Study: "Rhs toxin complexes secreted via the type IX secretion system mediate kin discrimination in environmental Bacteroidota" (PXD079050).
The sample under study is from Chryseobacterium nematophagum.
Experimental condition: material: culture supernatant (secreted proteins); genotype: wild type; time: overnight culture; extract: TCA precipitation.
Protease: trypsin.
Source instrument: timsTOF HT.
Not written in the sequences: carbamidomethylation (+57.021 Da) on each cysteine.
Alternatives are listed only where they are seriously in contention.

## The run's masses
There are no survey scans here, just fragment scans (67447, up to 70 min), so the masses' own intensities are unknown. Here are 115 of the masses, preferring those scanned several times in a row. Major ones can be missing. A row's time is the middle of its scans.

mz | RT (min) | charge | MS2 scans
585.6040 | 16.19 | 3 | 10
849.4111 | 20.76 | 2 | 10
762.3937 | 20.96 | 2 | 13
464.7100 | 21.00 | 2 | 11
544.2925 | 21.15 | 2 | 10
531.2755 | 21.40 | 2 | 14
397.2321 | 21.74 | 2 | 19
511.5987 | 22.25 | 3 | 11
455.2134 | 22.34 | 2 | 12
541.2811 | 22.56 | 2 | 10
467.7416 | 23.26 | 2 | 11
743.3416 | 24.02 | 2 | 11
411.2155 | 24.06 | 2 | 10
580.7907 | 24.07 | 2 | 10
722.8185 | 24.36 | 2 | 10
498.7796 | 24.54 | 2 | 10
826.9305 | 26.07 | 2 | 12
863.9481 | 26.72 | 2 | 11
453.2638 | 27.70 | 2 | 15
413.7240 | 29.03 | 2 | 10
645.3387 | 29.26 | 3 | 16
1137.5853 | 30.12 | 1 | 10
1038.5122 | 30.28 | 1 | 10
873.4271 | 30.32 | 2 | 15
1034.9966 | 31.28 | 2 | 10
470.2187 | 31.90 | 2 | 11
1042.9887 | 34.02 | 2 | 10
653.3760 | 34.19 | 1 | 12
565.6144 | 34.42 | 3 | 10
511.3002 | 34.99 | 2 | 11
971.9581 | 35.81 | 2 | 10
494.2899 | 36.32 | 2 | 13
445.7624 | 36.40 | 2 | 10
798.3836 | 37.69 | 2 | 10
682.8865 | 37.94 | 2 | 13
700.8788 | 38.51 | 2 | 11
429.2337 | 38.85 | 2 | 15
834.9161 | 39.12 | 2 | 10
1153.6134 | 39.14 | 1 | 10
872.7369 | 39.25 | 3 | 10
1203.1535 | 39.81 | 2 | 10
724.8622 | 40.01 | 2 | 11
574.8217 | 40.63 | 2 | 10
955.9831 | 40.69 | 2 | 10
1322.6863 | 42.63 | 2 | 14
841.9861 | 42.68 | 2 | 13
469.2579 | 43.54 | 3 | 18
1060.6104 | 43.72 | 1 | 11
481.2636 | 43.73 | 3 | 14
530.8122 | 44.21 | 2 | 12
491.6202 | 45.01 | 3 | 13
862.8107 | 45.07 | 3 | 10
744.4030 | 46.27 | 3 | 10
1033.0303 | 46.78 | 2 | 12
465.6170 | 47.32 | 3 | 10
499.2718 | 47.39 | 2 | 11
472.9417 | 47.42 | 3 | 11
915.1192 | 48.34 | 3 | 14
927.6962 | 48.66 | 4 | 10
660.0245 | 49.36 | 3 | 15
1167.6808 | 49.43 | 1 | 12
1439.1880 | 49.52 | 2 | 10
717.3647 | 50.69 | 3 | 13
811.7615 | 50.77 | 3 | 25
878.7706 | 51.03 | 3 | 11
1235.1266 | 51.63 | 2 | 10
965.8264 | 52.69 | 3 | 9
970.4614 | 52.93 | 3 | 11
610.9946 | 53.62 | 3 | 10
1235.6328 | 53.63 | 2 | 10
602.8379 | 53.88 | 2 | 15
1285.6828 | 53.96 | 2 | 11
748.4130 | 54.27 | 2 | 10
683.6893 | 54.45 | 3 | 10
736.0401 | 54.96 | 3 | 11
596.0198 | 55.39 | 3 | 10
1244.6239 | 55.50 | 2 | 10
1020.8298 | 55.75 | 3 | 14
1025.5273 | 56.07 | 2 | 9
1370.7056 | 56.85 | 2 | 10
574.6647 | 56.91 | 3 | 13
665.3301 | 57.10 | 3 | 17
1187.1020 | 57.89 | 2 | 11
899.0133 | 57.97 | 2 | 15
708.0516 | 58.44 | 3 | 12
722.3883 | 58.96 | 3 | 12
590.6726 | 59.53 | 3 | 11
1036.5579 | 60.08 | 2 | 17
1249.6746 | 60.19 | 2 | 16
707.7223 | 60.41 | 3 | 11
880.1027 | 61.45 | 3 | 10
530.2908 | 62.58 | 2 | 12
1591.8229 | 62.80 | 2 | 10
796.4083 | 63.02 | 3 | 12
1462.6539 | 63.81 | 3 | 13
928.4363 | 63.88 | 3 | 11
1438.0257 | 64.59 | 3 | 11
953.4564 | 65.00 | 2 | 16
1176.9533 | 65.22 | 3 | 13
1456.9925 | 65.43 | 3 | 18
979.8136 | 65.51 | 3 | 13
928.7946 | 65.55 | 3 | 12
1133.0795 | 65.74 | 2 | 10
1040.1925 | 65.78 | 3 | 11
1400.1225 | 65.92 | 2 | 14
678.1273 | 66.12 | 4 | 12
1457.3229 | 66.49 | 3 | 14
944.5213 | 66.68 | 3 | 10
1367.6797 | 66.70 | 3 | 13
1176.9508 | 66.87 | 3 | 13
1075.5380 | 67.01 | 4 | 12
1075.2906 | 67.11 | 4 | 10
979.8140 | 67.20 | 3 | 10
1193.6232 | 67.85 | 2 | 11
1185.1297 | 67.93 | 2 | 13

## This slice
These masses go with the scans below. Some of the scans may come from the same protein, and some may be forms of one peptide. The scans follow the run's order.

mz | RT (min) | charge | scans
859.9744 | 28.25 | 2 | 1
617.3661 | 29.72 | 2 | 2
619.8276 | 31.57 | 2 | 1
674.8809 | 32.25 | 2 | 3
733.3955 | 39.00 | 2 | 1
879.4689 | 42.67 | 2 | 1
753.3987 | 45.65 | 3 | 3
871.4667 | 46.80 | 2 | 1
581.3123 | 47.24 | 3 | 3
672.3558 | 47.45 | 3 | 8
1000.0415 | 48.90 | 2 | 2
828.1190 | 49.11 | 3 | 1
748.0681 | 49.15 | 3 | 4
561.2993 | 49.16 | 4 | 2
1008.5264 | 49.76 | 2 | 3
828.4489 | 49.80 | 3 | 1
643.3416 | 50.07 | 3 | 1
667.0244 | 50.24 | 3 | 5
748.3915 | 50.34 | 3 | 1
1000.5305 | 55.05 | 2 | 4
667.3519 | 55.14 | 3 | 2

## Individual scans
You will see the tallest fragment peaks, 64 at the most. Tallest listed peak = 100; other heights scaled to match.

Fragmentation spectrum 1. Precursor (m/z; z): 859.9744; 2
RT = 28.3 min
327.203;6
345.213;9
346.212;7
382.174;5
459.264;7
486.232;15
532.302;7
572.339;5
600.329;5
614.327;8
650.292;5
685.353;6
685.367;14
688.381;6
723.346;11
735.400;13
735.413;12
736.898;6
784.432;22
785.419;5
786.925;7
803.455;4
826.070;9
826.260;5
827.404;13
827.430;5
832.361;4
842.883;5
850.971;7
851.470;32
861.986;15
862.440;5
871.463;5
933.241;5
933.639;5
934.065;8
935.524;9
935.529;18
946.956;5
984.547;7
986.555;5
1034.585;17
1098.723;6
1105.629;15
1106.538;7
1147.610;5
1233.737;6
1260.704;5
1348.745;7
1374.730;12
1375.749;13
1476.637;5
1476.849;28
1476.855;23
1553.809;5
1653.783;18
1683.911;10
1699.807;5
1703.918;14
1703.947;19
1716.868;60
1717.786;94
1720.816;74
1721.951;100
Sequence: NQKDKAVSIYLNPTK (0.99)
Annotated peaks: y3-H2O (327.20), y3 (345.21), y4 (459.26), b4 (486.23), y5 (572.34), b5 (614.33), b6 (685.37), y6 (735.40), b7 (784.43), b14^2 (786.93), precursor-H2O^2 (850.97), precursor-NH3^2 (851.47), b8 (871.46), y8 (935.52), b9 (984.55), y9 (1034.59), y10 (1105.63), b10 (1147.61), y11 (1233.74), b11 (1260.70), y12 (1348.75), b12 (1374.73), y13 (1476.85)

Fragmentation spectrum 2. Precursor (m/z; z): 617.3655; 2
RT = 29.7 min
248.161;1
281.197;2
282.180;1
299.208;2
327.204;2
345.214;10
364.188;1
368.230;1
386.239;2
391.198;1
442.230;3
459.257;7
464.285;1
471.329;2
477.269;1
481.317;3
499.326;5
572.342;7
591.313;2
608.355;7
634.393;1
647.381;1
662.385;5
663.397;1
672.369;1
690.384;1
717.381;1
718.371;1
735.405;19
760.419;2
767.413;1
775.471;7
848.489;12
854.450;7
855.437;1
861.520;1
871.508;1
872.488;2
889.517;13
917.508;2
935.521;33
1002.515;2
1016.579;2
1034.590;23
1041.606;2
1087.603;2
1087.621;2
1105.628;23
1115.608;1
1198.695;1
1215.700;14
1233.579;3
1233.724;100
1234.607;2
Relative to scan 1, this peptide measures about 485.22 Da lighter. Shared peaks include that scan's y3, y4, y5, y6, y8, y9 and y10. Shifted by that mass: that scan's b7 to 299.21 (b3 here), b8 to 386.24 (b4 here), b9 to 499.33 (b5 here), b10 to 662.39 (b6 here), b11 to 775.47 (b7 here).
Sequence: KAVSIYLNPTK (0.99)
Annotated peaks: y2 (248.16), b3-H2O (281.20), b3-NH3 (282.18), b3 (299.21), y3-H2O (327.20), y3 (345.21), SIY internal (364.19), b4-H2O (368.23), b4 (386.24), YLN internal (391.20), y4-NH3 (442.23), y4 (459.26), a5 (471.33), SIYL internal (477.27), b5-H2O (481.32), b5 (499.33), y5 (572.34), precursor-H2O^2 (608.36), a6 (634.39), b6 (662.39), y6-NH3 (718.37), y6 (735.41), b7 (775.47), y7 (848.49), a8 (861.52), b8-H2O (871.51), b8-NH3 (872.49), b8 (889.52), y8-H2O (917.51), y8 (935.52), y9-H2O (1016.58), y9 (1034.59), b10 (1087.62), y10 (1105.63), precursor (1233.72)

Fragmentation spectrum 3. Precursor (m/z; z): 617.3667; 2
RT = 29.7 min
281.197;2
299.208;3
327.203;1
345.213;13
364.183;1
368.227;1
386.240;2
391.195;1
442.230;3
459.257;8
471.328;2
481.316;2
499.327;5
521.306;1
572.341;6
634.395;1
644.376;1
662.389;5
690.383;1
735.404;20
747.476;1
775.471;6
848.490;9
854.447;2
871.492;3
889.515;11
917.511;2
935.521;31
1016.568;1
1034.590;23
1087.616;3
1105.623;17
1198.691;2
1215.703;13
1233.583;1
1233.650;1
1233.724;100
The same precursor as scan 2 and at about the same time. Shared peaks include that scan's y3, y4, y5, y6, y7, y8, y9 and y10.
Sequence: KAVSIYLNPTK (0.99)
Annotated peaks: b3-H2O (281.20), b3 (299.21), y3-H2O (327.20), y3 (345.21), b4-H2O (368.23), b4 (386.24), YLN internal (391.20), y4-NH3 (442.23), y4 (459.26), a5 (471.33), b5-H2O (481.32), b5 (499.33), y5 (572.34), a6 (634.40), b6-H2O (644.38), b6 (662.39), y6 (735.40), a7 (747.48), b7 (775.47), y7 (848.49), b8 (889.52), y8-H2O (917.51), y8 (935.52), y9 (1034.59), b10 (1087.62), y10 (1105.62), precursor (1233.72)

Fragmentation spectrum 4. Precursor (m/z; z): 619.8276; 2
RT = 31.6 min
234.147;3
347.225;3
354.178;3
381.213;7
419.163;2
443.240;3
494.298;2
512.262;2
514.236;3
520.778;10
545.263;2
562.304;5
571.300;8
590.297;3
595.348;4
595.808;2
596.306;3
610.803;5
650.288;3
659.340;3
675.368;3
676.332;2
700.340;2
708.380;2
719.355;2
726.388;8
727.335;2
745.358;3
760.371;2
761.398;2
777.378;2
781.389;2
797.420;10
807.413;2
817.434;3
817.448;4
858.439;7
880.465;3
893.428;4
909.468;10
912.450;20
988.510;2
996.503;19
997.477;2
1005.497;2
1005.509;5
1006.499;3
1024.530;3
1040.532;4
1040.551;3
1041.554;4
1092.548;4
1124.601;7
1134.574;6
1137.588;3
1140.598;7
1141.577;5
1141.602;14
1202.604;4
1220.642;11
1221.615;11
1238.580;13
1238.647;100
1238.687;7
Sequence: PTKDAMTIFSK (0.99)
Annotated peaks: y2 (234.15), y3 (381.21), DAMT internal (419.16), y4 (494.30), y9-NH3^2 (512.26), y9^2 (520.78), y10-H2O^2 (562.30), y10^2 (571.30), y5 (595.35), y6-H2O (708.38), y6 (726.39), b7 (745.36), y7 (797.42), b8 (858.44), y8 (912.45), b9 (1005.51), y9 (1040.55), y9+i (1041.55), b10 (1092.55), y10 (1141.60), precursor (1238.65)

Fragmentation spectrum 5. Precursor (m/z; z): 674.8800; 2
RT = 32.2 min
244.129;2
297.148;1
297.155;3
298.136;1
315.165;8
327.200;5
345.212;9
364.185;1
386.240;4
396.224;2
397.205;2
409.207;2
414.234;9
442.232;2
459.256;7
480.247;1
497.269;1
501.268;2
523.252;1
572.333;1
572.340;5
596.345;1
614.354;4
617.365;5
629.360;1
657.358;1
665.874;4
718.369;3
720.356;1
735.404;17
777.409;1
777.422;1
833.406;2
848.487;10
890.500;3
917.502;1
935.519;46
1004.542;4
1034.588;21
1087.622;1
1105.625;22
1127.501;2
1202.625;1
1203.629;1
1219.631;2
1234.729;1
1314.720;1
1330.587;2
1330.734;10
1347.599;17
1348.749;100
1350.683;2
Relative to scan 3, this peptide measures about 115.03 Da heavier. The peaks in common include that scan's y3, y4, y5, y6, y7, y8, y9 and y10. Shifted by that mass: scan 3's b3 to 414.23 (b4 here), b4 to 501.27 (b5 here), b5 to 614.35 (b6 here), b6 to 777.41 (b7 here), b7 to 890.50 (b8 here).
Sequence: DKAVSIYLNPTK (0.99)
Annotated peaks: b2 (244.13), b3-H2O (297.16), b3-NH3 (298.14), b3 (315.17), y3-H2O (327.20), y3 (345.21), SIY internal (364.19), a4 (386.24), b4-H2O (396.22), b4-NH3 (397.21), b4 (414.23), y4-NH3 (442.23), y4 (459.26), b5 (501.27), y5 (572.34), b6-H2O (596.35), b6 (614.35), y11^2 (617.37), precursor-H2O^2 (665.87), y6-NH3 (718.37), y6 (735.40), b7 (777.41), y7 (848.49), b8 (890.50), y8-H2O (917.50), y8 (935.52), b9 (1004.54), y9 (1034.59), y10-H2O (1087.62), y10 (1105.63), precursor (1348.75)

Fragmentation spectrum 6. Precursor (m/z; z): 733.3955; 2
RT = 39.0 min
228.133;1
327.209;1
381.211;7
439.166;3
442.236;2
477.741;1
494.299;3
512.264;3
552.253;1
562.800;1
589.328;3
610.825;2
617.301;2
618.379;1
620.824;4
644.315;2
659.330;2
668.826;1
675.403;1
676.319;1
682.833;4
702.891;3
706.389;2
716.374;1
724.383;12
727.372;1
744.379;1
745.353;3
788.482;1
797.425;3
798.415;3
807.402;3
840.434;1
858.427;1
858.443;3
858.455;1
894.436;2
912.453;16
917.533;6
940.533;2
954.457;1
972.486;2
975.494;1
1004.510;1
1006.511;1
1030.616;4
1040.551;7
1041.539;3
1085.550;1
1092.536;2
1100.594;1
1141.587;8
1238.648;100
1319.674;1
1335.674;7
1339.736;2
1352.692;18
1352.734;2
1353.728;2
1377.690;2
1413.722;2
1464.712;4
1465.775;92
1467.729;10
Compared with scan 4, the neutral mass is about 227.14 Da heavier. Recurring here: scan 4's y3, y4, y7, y8, y9 and y10. Moved by the same mass: that scan's b7 to 972.49 (b9 here), b10 to 1319.67 (b12 here).
Sequence: LNPTKDAMTIFSK (0.99)
Annotated peaks: b2 (228.13), y3 (381.21), b9-H2O^2 (477.74), y4 (494.30), y9-NH3^2 (512.26), y11-H2O^2 (610.83), precursor-H2O^2 (724.38), y7 (797.43), y8-H2O (894.44), y8 (912.45), b9 (972.49), y9 (1040.55), y10 (1141.59), y11 (1238.65), b12 (1319.67), y12-NH3 (1335.67), y12 (1352.69), precursor (1465.78)

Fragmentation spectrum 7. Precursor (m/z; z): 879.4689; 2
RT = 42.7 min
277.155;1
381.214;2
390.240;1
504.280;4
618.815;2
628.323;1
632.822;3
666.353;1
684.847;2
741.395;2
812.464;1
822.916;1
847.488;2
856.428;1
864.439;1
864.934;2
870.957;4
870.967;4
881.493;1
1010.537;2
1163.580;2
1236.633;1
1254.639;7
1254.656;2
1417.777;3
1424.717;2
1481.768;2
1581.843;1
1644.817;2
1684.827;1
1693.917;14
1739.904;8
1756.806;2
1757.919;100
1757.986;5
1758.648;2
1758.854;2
Sequence: IYLNPTKDAM[Oxidation]TIFSK (0.99)
Annotated peaks: b2 (277.16), y3 (381.21), b3 (390.24), b4 (504.28), y11-H2O^2 (618.82), b11^2 (632.82), y12^2 (684.85), y13^2 (741.40), b7-H2O (812.46), y14^2 (822.92), precursor-NH3^2 (870.96), b10 (1163.58), y11-H2O (1236.63), y11 (1254.64), y13-CH4SO (1417.78), y13 (1481.77), y14 (1644.82), precursor (1757.92)

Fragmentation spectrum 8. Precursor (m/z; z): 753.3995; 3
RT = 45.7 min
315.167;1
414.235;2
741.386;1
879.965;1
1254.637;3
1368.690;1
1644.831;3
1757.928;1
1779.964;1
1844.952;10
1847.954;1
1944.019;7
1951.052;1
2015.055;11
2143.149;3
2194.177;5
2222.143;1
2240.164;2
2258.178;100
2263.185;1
Compared with scan 7, the neutral mass is about 500.25 Da heavier. The peaks in common include scan 7's y11, y13^2 and y14.
Sequence: DKAVSIYLNPTKDAM[Oxidation]TIFSK (0.90)
Annotated peaks: b3 (315.17), b4 (414.24), y13^2 (741.39), y11 (1254.64), y12 (1368.69), y14 (1644.83), y15 (1757.93), y16 (1844.95), y17 (1944.02), y18-CH4SO (1951.05), y18 (2015.06), y19 (2143.15), precursor (2258.18)

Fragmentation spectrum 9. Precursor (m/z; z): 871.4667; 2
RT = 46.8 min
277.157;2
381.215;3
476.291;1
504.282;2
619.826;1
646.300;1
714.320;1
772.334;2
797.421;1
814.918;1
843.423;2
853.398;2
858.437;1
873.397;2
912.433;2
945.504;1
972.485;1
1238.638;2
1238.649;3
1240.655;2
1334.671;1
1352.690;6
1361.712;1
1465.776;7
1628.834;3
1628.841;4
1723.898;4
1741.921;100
Compared with scan 7, the neutral mass is about 16.00 Da lighter. Recurring here: scan 7's b2, b4 and y3. Shifted by that mass, divided by the ion's charge: scan 7's y11 to 1238.65, y13 to 1465.78, y14 to 1628.83, y14^2 to 814.92.
Sequence: IYLNPTKDAMTIFSK (0.99)
Annotated peaks: b2 (277.16), y3 (381.22), y4-H2O (476.29), b4 (504.28), y11^2 (619.83), y7 (797.42), y14^2 (814.92), b8 (945.50), y11 (1238.65), y12-H2O (1334.67), y12 (1352.69), b12 (1361.71), y13 (1465.78), y14 (1628.83), precursor (1741.92)

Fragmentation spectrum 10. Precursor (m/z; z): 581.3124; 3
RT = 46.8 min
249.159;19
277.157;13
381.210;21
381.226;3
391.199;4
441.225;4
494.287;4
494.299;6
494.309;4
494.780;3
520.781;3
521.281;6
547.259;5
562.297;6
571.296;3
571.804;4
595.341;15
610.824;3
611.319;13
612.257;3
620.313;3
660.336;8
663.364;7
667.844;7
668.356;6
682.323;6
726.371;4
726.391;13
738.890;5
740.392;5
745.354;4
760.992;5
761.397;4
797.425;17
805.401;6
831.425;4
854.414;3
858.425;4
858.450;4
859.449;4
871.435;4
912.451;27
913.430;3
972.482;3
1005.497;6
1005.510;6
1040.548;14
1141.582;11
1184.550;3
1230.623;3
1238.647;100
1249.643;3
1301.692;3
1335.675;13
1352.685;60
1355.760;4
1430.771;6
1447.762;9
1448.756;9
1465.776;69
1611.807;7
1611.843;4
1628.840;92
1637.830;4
Same neutral mass as scan 9, at another charge and at about the same time. Shared peaks include scan 9's b2, y3, y7, y11, y12, y13 and y14.
Sequence: IYLNPTKDAMTIFSK (0.99)
Annotated peaks: a2 (249.16), b2 (277.16), y3 (381.21), YLN internal (391.20), y4 (494.30), y9^2 (520.78), y10-H2O^2 (562.30), y10^2 (571.30), y5 (595.34), y11-H2O^2 (610.82), y11-NH3^2 (611.32), y12-H2O^2 (667.84), y6 (726.39), y7 (797.43), y8 (912.45), y9 (1040.55), y10 (1141.58), b11-H2O (1230.62), y11 (1238.65), y12-NH3 (1335.68), y12 (1352.69), y13-H2O (1447.76), y13-NH3 (1448.76), y13 (1465.78), y14-NH3 (1611.81), y14 (1628.84)

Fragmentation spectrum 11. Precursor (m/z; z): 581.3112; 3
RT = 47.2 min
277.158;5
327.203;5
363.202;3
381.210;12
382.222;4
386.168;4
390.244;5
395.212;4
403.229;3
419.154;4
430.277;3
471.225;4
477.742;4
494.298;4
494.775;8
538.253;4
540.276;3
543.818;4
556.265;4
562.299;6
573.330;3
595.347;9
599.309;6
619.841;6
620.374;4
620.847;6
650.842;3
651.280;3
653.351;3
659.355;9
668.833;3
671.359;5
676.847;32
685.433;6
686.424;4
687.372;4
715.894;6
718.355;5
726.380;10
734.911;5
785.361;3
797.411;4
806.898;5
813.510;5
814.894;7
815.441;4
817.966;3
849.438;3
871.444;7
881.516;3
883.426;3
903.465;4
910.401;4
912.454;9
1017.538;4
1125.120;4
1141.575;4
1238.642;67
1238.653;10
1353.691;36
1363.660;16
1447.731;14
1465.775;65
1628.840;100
The same precursor as scan 10 and at about the same time. The peaks in common include scan 10's y5, y6, y7, y8, y10, y11, y13 and y14.
Sequence: IYLNPTKDAMTIFSK (0.99)
Annotated peaks: b2 (277.16), PTK internal (327.20), y3-H2O (363.20), y3 (381.21), b3 (390.24), y4 (494.30), y10-H2O^2 (562.30), y5 (595.35), y12^2 (676.85), y6 (726.38), y7 (797.41), y8 (912.45), y10 (1141.58), y11 (1238.64), y13 (1465.78), y14 (1628.84)

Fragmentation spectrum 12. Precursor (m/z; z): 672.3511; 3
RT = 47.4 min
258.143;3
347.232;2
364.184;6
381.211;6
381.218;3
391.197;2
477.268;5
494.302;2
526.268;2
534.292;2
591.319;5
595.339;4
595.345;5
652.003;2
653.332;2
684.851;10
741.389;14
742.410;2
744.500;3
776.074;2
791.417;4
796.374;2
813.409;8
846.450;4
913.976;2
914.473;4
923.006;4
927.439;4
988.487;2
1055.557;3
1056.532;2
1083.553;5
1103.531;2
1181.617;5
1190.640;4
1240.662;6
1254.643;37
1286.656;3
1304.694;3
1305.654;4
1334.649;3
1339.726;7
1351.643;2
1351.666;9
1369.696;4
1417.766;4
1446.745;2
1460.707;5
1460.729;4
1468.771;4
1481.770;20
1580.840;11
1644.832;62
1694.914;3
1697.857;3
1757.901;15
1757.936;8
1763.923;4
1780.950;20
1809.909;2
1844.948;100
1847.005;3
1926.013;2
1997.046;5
Against scan 8, the neutral mass is about 243.15 Da lighter. The peaks in common include scan 8's y11, y13^2, y14, y15 and y16.
Sequence: AVSIYLNPTKDAM[Oxidation]TIFSK (0.99)
Annotated peaks: b3 (258.14), y3-NH3 (364.18), y3 (381.21), YLN internal (391.20), y4-NH3 (477.27), y4 (494.30), b5 (534.29), y5 (595.35), y12^2 (684.85), y13^2 (741.39), y7 (813.41), y16-H2O^2 (913.98), y16-NH3^2 (914.47), y9 (1056.53), y11-CH4SO (1190.64), y11 (1254.64), y12-NH3 (1351.67), y13-CH4SO (1417.77), y13 (1481.77), y14-CH4SO (1580.84), y14 (1644.83), y15 (1757.90), b16-H2O (1763.92), y16-CH4SO (1780.95), y16 (1844.95), y17-H2O (1926.01)

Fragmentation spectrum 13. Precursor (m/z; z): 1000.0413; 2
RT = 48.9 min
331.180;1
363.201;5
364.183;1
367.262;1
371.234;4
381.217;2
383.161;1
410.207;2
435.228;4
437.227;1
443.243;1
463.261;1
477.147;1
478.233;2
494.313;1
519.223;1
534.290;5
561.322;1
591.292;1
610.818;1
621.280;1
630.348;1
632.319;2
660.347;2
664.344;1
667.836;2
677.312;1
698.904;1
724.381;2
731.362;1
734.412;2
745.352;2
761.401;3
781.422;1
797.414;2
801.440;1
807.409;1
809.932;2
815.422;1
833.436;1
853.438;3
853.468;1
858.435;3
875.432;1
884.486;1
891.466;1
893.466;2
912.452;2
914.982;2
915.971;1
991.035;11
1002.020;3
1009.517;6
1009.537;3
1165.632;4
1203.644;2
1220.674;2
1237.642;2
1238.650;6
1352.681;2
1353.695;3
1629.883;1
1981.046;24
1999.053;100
Against scan 9, this peptide measures about 257.15 Da heavier. Shared peaks include scan 9's y3, y7, y11 and y12.
Sequence: AVSIYLNPTKDAMTIFSK (0.90)
Annotated peaks: y3-H2O (363.20), y3-NH3 (364.18), b4 (371.23), y3 (381.22), b5 (534.29), y11-H2O^2 (610.82), y12-H2O^2 (667.84), y13-H2O^2 (724.38), y7 (797.41), b15^2 (809.93), y8 (912.45), y16^2 (914.98), precursor-H2O^2 (991.04), y11 (1238.65), y12 (1352.68), y12+i (1353.70), precursor (1999.05)

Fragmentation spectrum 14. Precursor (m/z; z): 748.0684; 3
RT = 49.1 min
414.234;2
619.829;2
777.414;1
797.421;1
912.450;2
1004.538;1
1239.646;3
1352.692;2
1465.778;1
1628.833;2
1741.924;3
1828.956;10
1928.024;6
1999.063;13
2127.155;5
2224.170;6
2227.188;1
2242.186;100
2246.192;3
Compared with scan 8, this peptide measures about 15.99 Da lighter. Recurring here: scan 8's b4. Shifted by that mass: that scan's y12 to 1352.69, y14 to 1628.83, y15 to 1741.92, y16 to 1828.96, y17 to 1928.02.
Sequence: DKAVSIYLNPTKDAMTIFSK (0.99)
Annotated peaks: b4 (414.23), y11^2 (619.83), b7 (777.41), y7 (797.42), y8 (912.45), b9 (1004.54), y12 (1352.69), y13 (1465.78), y14 (1628.83), y15 (1741.92), y16 (1828.96), y17 (1928.02), y18 (1999.06), y19 (2127.16), precursor (2242.19)

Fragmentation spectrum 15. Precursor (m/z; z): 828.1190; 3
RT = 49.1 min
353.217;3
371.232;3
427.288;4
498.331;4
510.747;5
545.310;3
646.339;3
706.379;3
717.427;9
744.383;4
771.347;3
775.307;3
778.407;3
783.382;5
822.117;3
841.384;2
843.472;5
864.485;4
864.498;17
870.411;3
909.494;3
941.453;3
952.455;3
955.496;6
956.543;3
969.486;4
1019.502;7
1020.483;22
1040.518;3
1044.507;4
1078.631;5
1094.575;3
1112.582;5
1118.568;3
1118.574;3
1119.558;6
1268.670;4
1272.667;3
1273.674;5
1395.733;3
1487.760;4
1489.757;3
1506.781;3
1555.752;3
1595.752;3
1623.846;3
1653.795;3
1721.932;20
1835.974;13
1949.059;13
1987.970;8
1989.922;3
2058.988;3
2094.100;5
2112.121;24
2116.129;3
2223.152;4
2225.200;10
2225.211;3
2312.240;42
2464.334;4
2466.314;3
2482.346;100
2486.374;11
Relative to scan 13, the neutral mass is about 483.27 Da heavier. Recurring here: that scan's b4. Moved by the same mass: that scan's y3 to 864.50 (y7 here), y8 to 1395.73 (y12 here), y11 to 1721.93 (y15 here), y12 to 1835.97 (y16 here).
Sequence: AVSIYLNPTKDAMTIFSKQNLK (0.99)
Annotated peaks: b4-H2O (353.22), b4 (371.23), y6 (717.43), precursor-H2O^3 (822.12), y7 (864.50), y16-H2O^2 (909.49), y9 (1078.63), b12 (1273.67), y12 (1395.73), b14-H2O (1487.76), y15 (1721.93), y16 (1835.97), y17 (1949.06), y18-H2O (2094.10), y18 (2112.12), b20 (2223.15), y19 (2225.20), y20 (2312.24), precursor (2482.35)
Probable second peptide in the scan: TLIVAPQTAGCVGVVPM[Oxidation]QCLQVK/3 at m/z 829.11, with b5 (498.33), y8 (1019.50), b11 (1112.58), y9 (1118.57), b13 (1268.67), y18 (1987.97)

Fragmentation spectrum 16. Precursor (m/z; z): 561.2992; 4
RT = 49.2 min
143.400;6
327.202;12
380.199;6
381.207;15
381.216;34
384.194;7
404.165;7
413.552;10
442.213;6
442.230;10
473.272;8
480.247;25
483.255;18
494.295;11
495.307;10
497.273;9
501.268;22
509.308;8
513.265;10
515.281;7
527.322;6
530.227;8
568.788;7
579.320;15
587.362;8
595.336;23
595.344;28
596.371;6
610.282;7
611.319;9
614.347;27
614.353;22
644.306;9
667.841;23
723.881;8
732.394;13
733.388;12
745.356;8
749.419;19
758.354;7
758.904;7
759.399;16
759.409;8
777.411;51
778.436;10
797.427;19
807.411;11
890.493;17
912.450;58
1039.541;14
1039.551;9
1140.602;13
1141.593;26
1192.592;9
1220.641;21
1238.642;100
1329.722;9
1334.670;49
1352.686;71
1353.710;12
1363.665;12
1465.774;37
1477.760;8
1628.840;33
Same neutral mass as scan 14, in a different charge state and at about the same time. Shared peaks include scan 14's b7, y7, y8, y12, y13 and y14.
Sequence: DKAVSIYLNPTKDAMTIFSK (0.98)
Annotated peaks: PTK internal (327.20), b7-H2O^2 (380.20), y10^3 (381.21), y3 (381.22), y11^3 (413.55), PTKD internal (442.23), a5 (473.27), b5-H2O (483.26), y4 (494.30), b5 (501.27), PTKDA internal (513.27), y5 (595.34), y11-NH3^2 (611.32), b6 (614.35), PTKDAM internal (644.31), y12-H2O^2 (667.84), y13^2 (733.39), a7 (749.42), b14^2 (758.90), b7-H2O (759.40), b14^2+i (759.41), b7 (777.41), y7 (797.43), b8 (890.49), y8 (912.45), b19-H2O^2 (1039.54), y10 (1141.59), y11-H2O (1220.64), y11 (1238.64), y12-H2O (1334.67), y12 (1352.69), y13 (1465.77), y14 (1628.84)

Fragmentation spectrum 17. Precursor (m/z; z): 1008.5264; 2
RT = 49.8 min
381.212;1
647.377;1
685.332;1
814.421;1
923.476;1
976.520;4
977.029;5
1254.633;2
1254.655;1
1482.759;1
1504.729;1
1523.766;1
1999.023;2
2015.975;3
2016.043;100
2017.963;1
Relative to scan 12, this peptide measures about 1.01 Da heavier. Recurring here: scan 12's y3 and y11. Moved by the same mass: scan 12's y13 to 1482.76.
Sequence: AVSIYLN[Deamidated]PTKDAM[Oxidation]TIFSK (0.80)
Annotated peaks: y3 (381.21), b6 (647.38), y12^2 (685.33), y14-H2O^2 (814.42), y16^2 (923.48), precursor-CH4SO^2 (976.52), precursor-CH4SO^2+i (977.03), y11 (1254.63), y13 (1482.76), b14-H2O (1504.73), precursor (2016.04)

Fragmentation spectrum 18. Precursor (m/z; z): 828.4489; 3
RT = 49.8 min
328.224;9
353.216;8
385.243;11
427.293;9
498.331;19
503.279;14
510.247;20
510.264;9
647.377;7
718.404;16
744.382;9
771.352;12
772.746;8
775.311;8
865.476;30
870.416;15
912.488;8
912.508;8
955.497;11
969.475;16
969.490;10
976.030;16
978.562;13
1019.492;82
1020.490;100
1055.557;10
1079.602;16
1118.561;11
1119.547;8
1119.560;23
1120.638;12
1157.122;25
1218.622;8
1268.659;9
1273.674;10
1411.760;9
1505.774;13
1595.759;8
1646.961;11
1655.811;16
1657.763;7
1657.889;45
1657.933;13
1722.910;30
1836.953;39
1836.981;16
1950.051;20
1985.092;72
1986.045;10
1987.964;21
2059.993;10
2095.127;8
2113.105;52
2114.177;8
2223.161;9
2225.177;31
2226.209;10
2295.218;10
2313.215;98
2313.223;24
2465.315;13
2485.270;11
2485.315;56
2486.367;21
Against scan 15, this peptide measures about 0.99 Da heavier. Shared peaks include scan 15's b12. Shifted by that mass: that scan's y6 to 718.40, y7 to 865.48, y9 to 1079.60, y15 to 1722.91, y16 to 1836.95.
Sequence: AVSIYLNPTKDAMTIFSKQ[Deamidated]NLK (0.75) / AVSIYLNPTKDAMTIFSKQN[Deamidated]LK (0.25)
Annotated peaks (best match): b4-H2O (353.22), y4 (503.28), b6 (647.38), y6 (718.40), b7-NH3 (744.38), y7 (865.48), y8 (978.56), b19^2 (1055.56), y9 (1079.60), y20^2 (1157.12), b12 (1273.67), b14 (1505.77), y15 (1722.91), y16 (1836.95), y17 (1950.05), y18-H2O (2095.13), y18 (2113.11), y19 (2226.21), y20-H2O (2295.22), y20 (2313.22)

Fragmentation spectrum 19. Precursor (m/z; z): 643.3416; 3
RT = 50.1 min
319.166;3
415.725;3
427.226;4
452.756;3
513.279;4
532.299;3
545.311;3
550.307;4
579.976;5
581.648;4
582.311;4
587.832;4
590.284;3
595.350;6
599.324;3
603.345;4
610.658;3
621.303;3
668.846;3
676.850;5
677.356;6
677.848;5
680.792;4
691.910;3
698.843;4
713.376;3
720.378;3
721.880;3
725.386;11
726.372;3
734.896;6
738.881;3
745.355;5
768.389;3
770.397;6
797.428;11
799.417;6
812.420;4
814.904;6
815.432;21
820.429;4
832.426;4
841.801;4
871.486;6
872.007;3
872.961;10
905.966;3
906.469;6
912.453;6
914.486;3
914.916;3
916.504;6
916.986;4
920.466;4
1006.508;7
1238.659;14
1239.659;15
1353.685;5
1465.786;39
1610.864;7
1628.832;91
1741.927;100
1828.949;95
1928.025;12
Against scan 13, the neutral mass is about 71.07 Da lighter. The peaks in common include scan 13's y7, y8 and y11.
Sequence: VSIYLNPTKDAMTIFSK (0.98)
Annotated peaks: y5 (595.35), y12^2 (676.85), y12^2+i (677.36), y6 (726.37), b7-NH3 (770.40), y7 (797.43), y16-H2O^2 (905.97), y16-NH3^2 (906.47), y8 (912.45), y11 (1238.66), y11+i (1239.66), y13 (1465.79), y14 (1628.83), y15 (1741.93), y16 (1828.95), precursor (1928.03)

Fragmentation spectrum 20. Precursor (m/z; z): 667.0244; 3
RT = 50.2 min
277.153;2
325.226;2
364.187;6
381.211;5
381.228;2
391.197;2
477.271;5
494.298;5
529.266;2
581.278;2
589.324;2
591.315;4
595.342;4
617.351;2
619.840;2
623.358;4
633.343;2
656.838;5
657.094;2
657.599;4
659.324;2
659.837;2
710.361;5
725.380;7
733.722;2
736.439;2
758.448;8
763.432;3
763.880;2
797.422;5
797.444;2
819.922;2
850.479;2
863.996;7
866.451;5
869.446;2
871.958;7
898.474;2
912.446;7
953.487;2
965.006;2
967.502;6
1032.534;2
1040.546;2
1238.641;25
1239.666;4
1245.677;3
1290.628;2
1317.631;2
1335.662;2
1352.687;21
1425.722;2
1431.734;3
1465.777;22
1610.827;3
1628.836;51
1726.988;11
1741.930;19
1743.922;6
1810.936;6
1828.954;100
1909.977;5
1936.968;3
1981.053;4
Same neutral mass as scan 13, in a different charge state. Shared peaks include scan 13's y3, y7, y8, y11 and y12.
Sequence: AVSIYLNPTKDAMTIFSK (0.99)
Annotated peaks: IY internal (277.15), y3-NH3 (364.19), y3 (381.21), YLN internal (391.20), y4-NH3 (477.27), y4 (494.30), y5 (595.34), y7 (797.42), y8 (912.45), y9 (1040.55), y11 (1238.64), y12-NH3 (1335.66), y12 (1352.69), y13 (1465.78), y14-H2O (1610.83), y14 (1628.84), y15 (1741.93), y16-H2O (1810.94), y16 (1828.95)

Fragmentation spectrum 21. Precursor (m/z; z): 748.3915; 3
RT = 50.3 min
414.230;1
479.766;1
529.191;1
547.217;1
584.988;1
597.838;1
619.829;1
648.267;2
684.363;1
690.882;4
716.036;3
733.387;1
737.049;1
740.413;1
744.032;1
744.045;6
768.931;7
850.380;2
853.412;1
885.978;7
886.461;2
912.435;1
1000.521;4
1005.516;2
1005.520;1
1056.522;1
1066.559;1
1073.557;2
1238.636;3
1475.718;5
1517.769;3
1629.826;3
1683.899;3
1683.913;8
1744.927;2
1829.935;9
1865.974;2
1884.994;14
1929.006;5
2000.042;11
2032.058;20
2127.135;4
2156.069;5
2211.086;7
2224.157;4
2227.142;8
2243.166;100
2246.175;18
Sequence: DKAVSIYLN[Deamidated]PTKDAMTIFSK (0.45)
Annotated peaks: b4 (414.23), y11^2 (619.83), y8 (912.44), y18^2 (1000.52), b18^2 (1005.52), b9 (1005.52), y11 (1238.64), b14 (1517.77), y14 (1629.83), y16 (1829.94), y17 (1929.01), y18 (2000.04), precursor (2243.17)

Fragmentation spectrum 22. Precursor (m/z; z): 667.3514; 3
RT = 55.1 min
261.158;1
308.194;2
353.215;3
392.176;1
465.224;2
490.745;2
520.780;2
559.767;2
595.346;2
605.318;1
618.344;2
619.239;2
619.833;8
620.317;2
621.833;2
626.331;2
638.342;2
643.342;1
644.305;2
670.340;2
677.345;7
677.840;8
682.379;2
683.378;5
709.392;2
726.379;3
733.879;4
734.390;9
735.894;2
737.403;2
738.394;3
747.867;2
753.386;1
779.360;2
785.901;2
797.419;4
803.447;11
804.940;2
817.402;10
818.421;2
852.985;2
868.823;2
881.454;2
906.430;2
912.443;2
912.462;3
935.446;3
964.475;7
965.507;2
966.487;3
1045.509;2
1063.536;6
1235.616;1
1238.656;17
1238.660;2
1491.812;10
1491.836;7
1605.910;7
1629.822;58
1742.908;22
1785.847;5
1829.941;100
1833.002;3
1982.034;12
Relative to scan 13, the neutral mass is about 0.96 Da heavier. Shared peaks include that scan's y7, y8 and y11.
Sequence: AVSIYLN[Deamidated]PTKDAMTIFSK (0.99)
Annotated peaks: b4-H2O (353.22), y9^2 (520.78), y5 (595.35), y11^2 (619.83), PTKDAM internal (644.31), y12^2 (677.35), y6 (726.38), y13^2 (733.88), y7 (797.42), y8 (912.44), y11 (1238.66), y14 (1629.82), y15 (1742.91), y16 (1829.94)

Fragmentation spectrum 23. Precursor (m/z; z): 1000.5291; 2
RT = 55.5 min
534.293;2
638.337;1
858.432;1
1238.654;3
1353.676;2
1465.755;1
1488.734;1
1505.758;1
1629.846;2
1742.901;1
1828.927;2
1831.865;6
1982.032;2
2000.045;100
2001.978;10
Same neutral mass as scan 22, in a different charge state and at about the same time. The peaks in common include that scan's y11, y14 and y15.
Sequence: AVSIYLN[Deamidated]PTKDAMTIFSK (0.75)
Annotated peaks: b5 (534.29), y11 (1238.65), y12 (1353.68), b14-H2O (1488.73), y14 (1629.85), y15 (1742.90), precursor (2000.05)

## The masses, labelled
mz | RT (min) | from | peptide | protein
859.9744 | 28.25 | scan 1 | NQKDKAVSIYLNPTK | T9SS C-terminal target domain-containing protein (A0A3M7L9H3)
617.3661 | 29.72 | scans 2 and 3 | KAVSIYLNPTK | T9SS C-terminal target domain-containing protein (A0A3M7L9H3)
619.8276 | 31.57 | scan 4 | PTKDAMTIFSK | T9SS C-terminal target domain-containing protein (A0A3M7L9H3)
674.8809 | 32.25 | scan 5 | DKAVSIYLNPTK | T9SS C-terminal target domain-containing protein (A0A3M7L9H3)
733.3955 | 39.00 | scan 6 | LNPTKDAMTIFSK | T9SS C-terminal target domain-containing protein (A0A3M7L9H3)
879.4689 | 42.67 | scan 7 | IYLNPTKDAM[Oxidation]TIFSK | T9SS C-terminal target domain-containing protein (A0A3M7L9H3)
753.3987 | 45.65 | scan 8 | DKAVSIYLNPTKDAM[Oxidation]TIFSK | T9SS C-terminal target domain-containing protein (A0A3M7L9H3)
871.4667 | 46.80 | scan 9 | IYLNPTKDAMTIFSK | T9SS C-terminal target domain-containing protein (A0A3M7L9H3)
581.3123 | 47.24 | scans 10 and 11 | IYLNPTKDAMTIFSK | T9SS C-terminal target domain-containing protein (A0A3M7L9H3)
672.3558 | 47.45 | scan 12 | AVSIYLNPTKDAM[Oxidation]TIFSK | T9SS C-terminal target domain-containing protein (A0A3M7L9H3)
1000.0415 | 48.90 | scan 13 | AVSIYLNPTKDAMTIFSK | T9SS C-terminal target domain-containing protein (A0A3M7L9H3)
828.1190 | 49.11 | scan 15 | AVSIYLNPTKDAMTIFSKQNLK | T9SS C-terminal target domain-containing protein (A0A3M7L9H3)
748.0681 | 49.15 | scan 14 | DKAVSIYLNPTKDAMTIFSK | T9SS C-terminal target domain-containing protein (A0A3M7L9H3)
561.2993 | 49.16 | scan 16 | DKAVSIYLNPTKDAMTIFSK | T9SS C-terminal target domain-containing protein (A0A3M7L9H3)
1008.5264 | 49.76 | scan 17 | AVSIYLN[Deamidated]PTKDAM[Oxidation]TIFSK (uncertain) | T9SS C-terminal target domain-containing protein (A0A3M7L9H3), if the peptide is right
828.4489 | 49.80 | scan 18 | AVSIYLNPTKDAMTIFSKQ[Deamidated]NLK (site uncertain) | T9SS C-terminal target domain-containing protein (A0A3M7L9H3)
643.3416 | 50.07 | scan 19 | VSIYLNPTKDAMTIFSK | T9SS C-terminal target domain-containing protein (A0A3M7L9H3)
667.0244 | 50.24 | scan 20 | AVSIYLNPTKDAMTIFSK | T9SS C-terminal target domain-containing protein (A0A3M7L9H3)
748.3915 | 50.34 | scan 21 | DKAVSIYLN[Deamidated]PTKDAMTIFSK (only a guess) | T9SS C-terminal target domain-containing protein (A0A3M7L9H3), if the peptide is right
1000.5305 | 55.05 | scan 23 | AVSIYLN[Deamidated]PTKDAMTIFSK (uncertain) | T9SS C-terminal target domain-containing protein (A0A3M7L9H3), if the peptide is right
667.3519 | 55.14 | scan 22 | AVSIYLN[Deamidated]PTKDAMTIFSK | T9SS C-terminal target domain-containing protein (A0A3M7L9H3)

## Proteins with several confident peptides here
- Scans 1, 2, 3, 4, 5, 6, 7, 8, 9, 10, 11, 12, 13, 14, 15, 16, 18, 19, 20 and 22: 10 peptides of T9SS C-terminal target domain-containing protein (D1632_13610, A0A3M7L9H3). These scans cover residues 200-226 of its 278 residues. Scans 17, 21 and 23 may belong here too.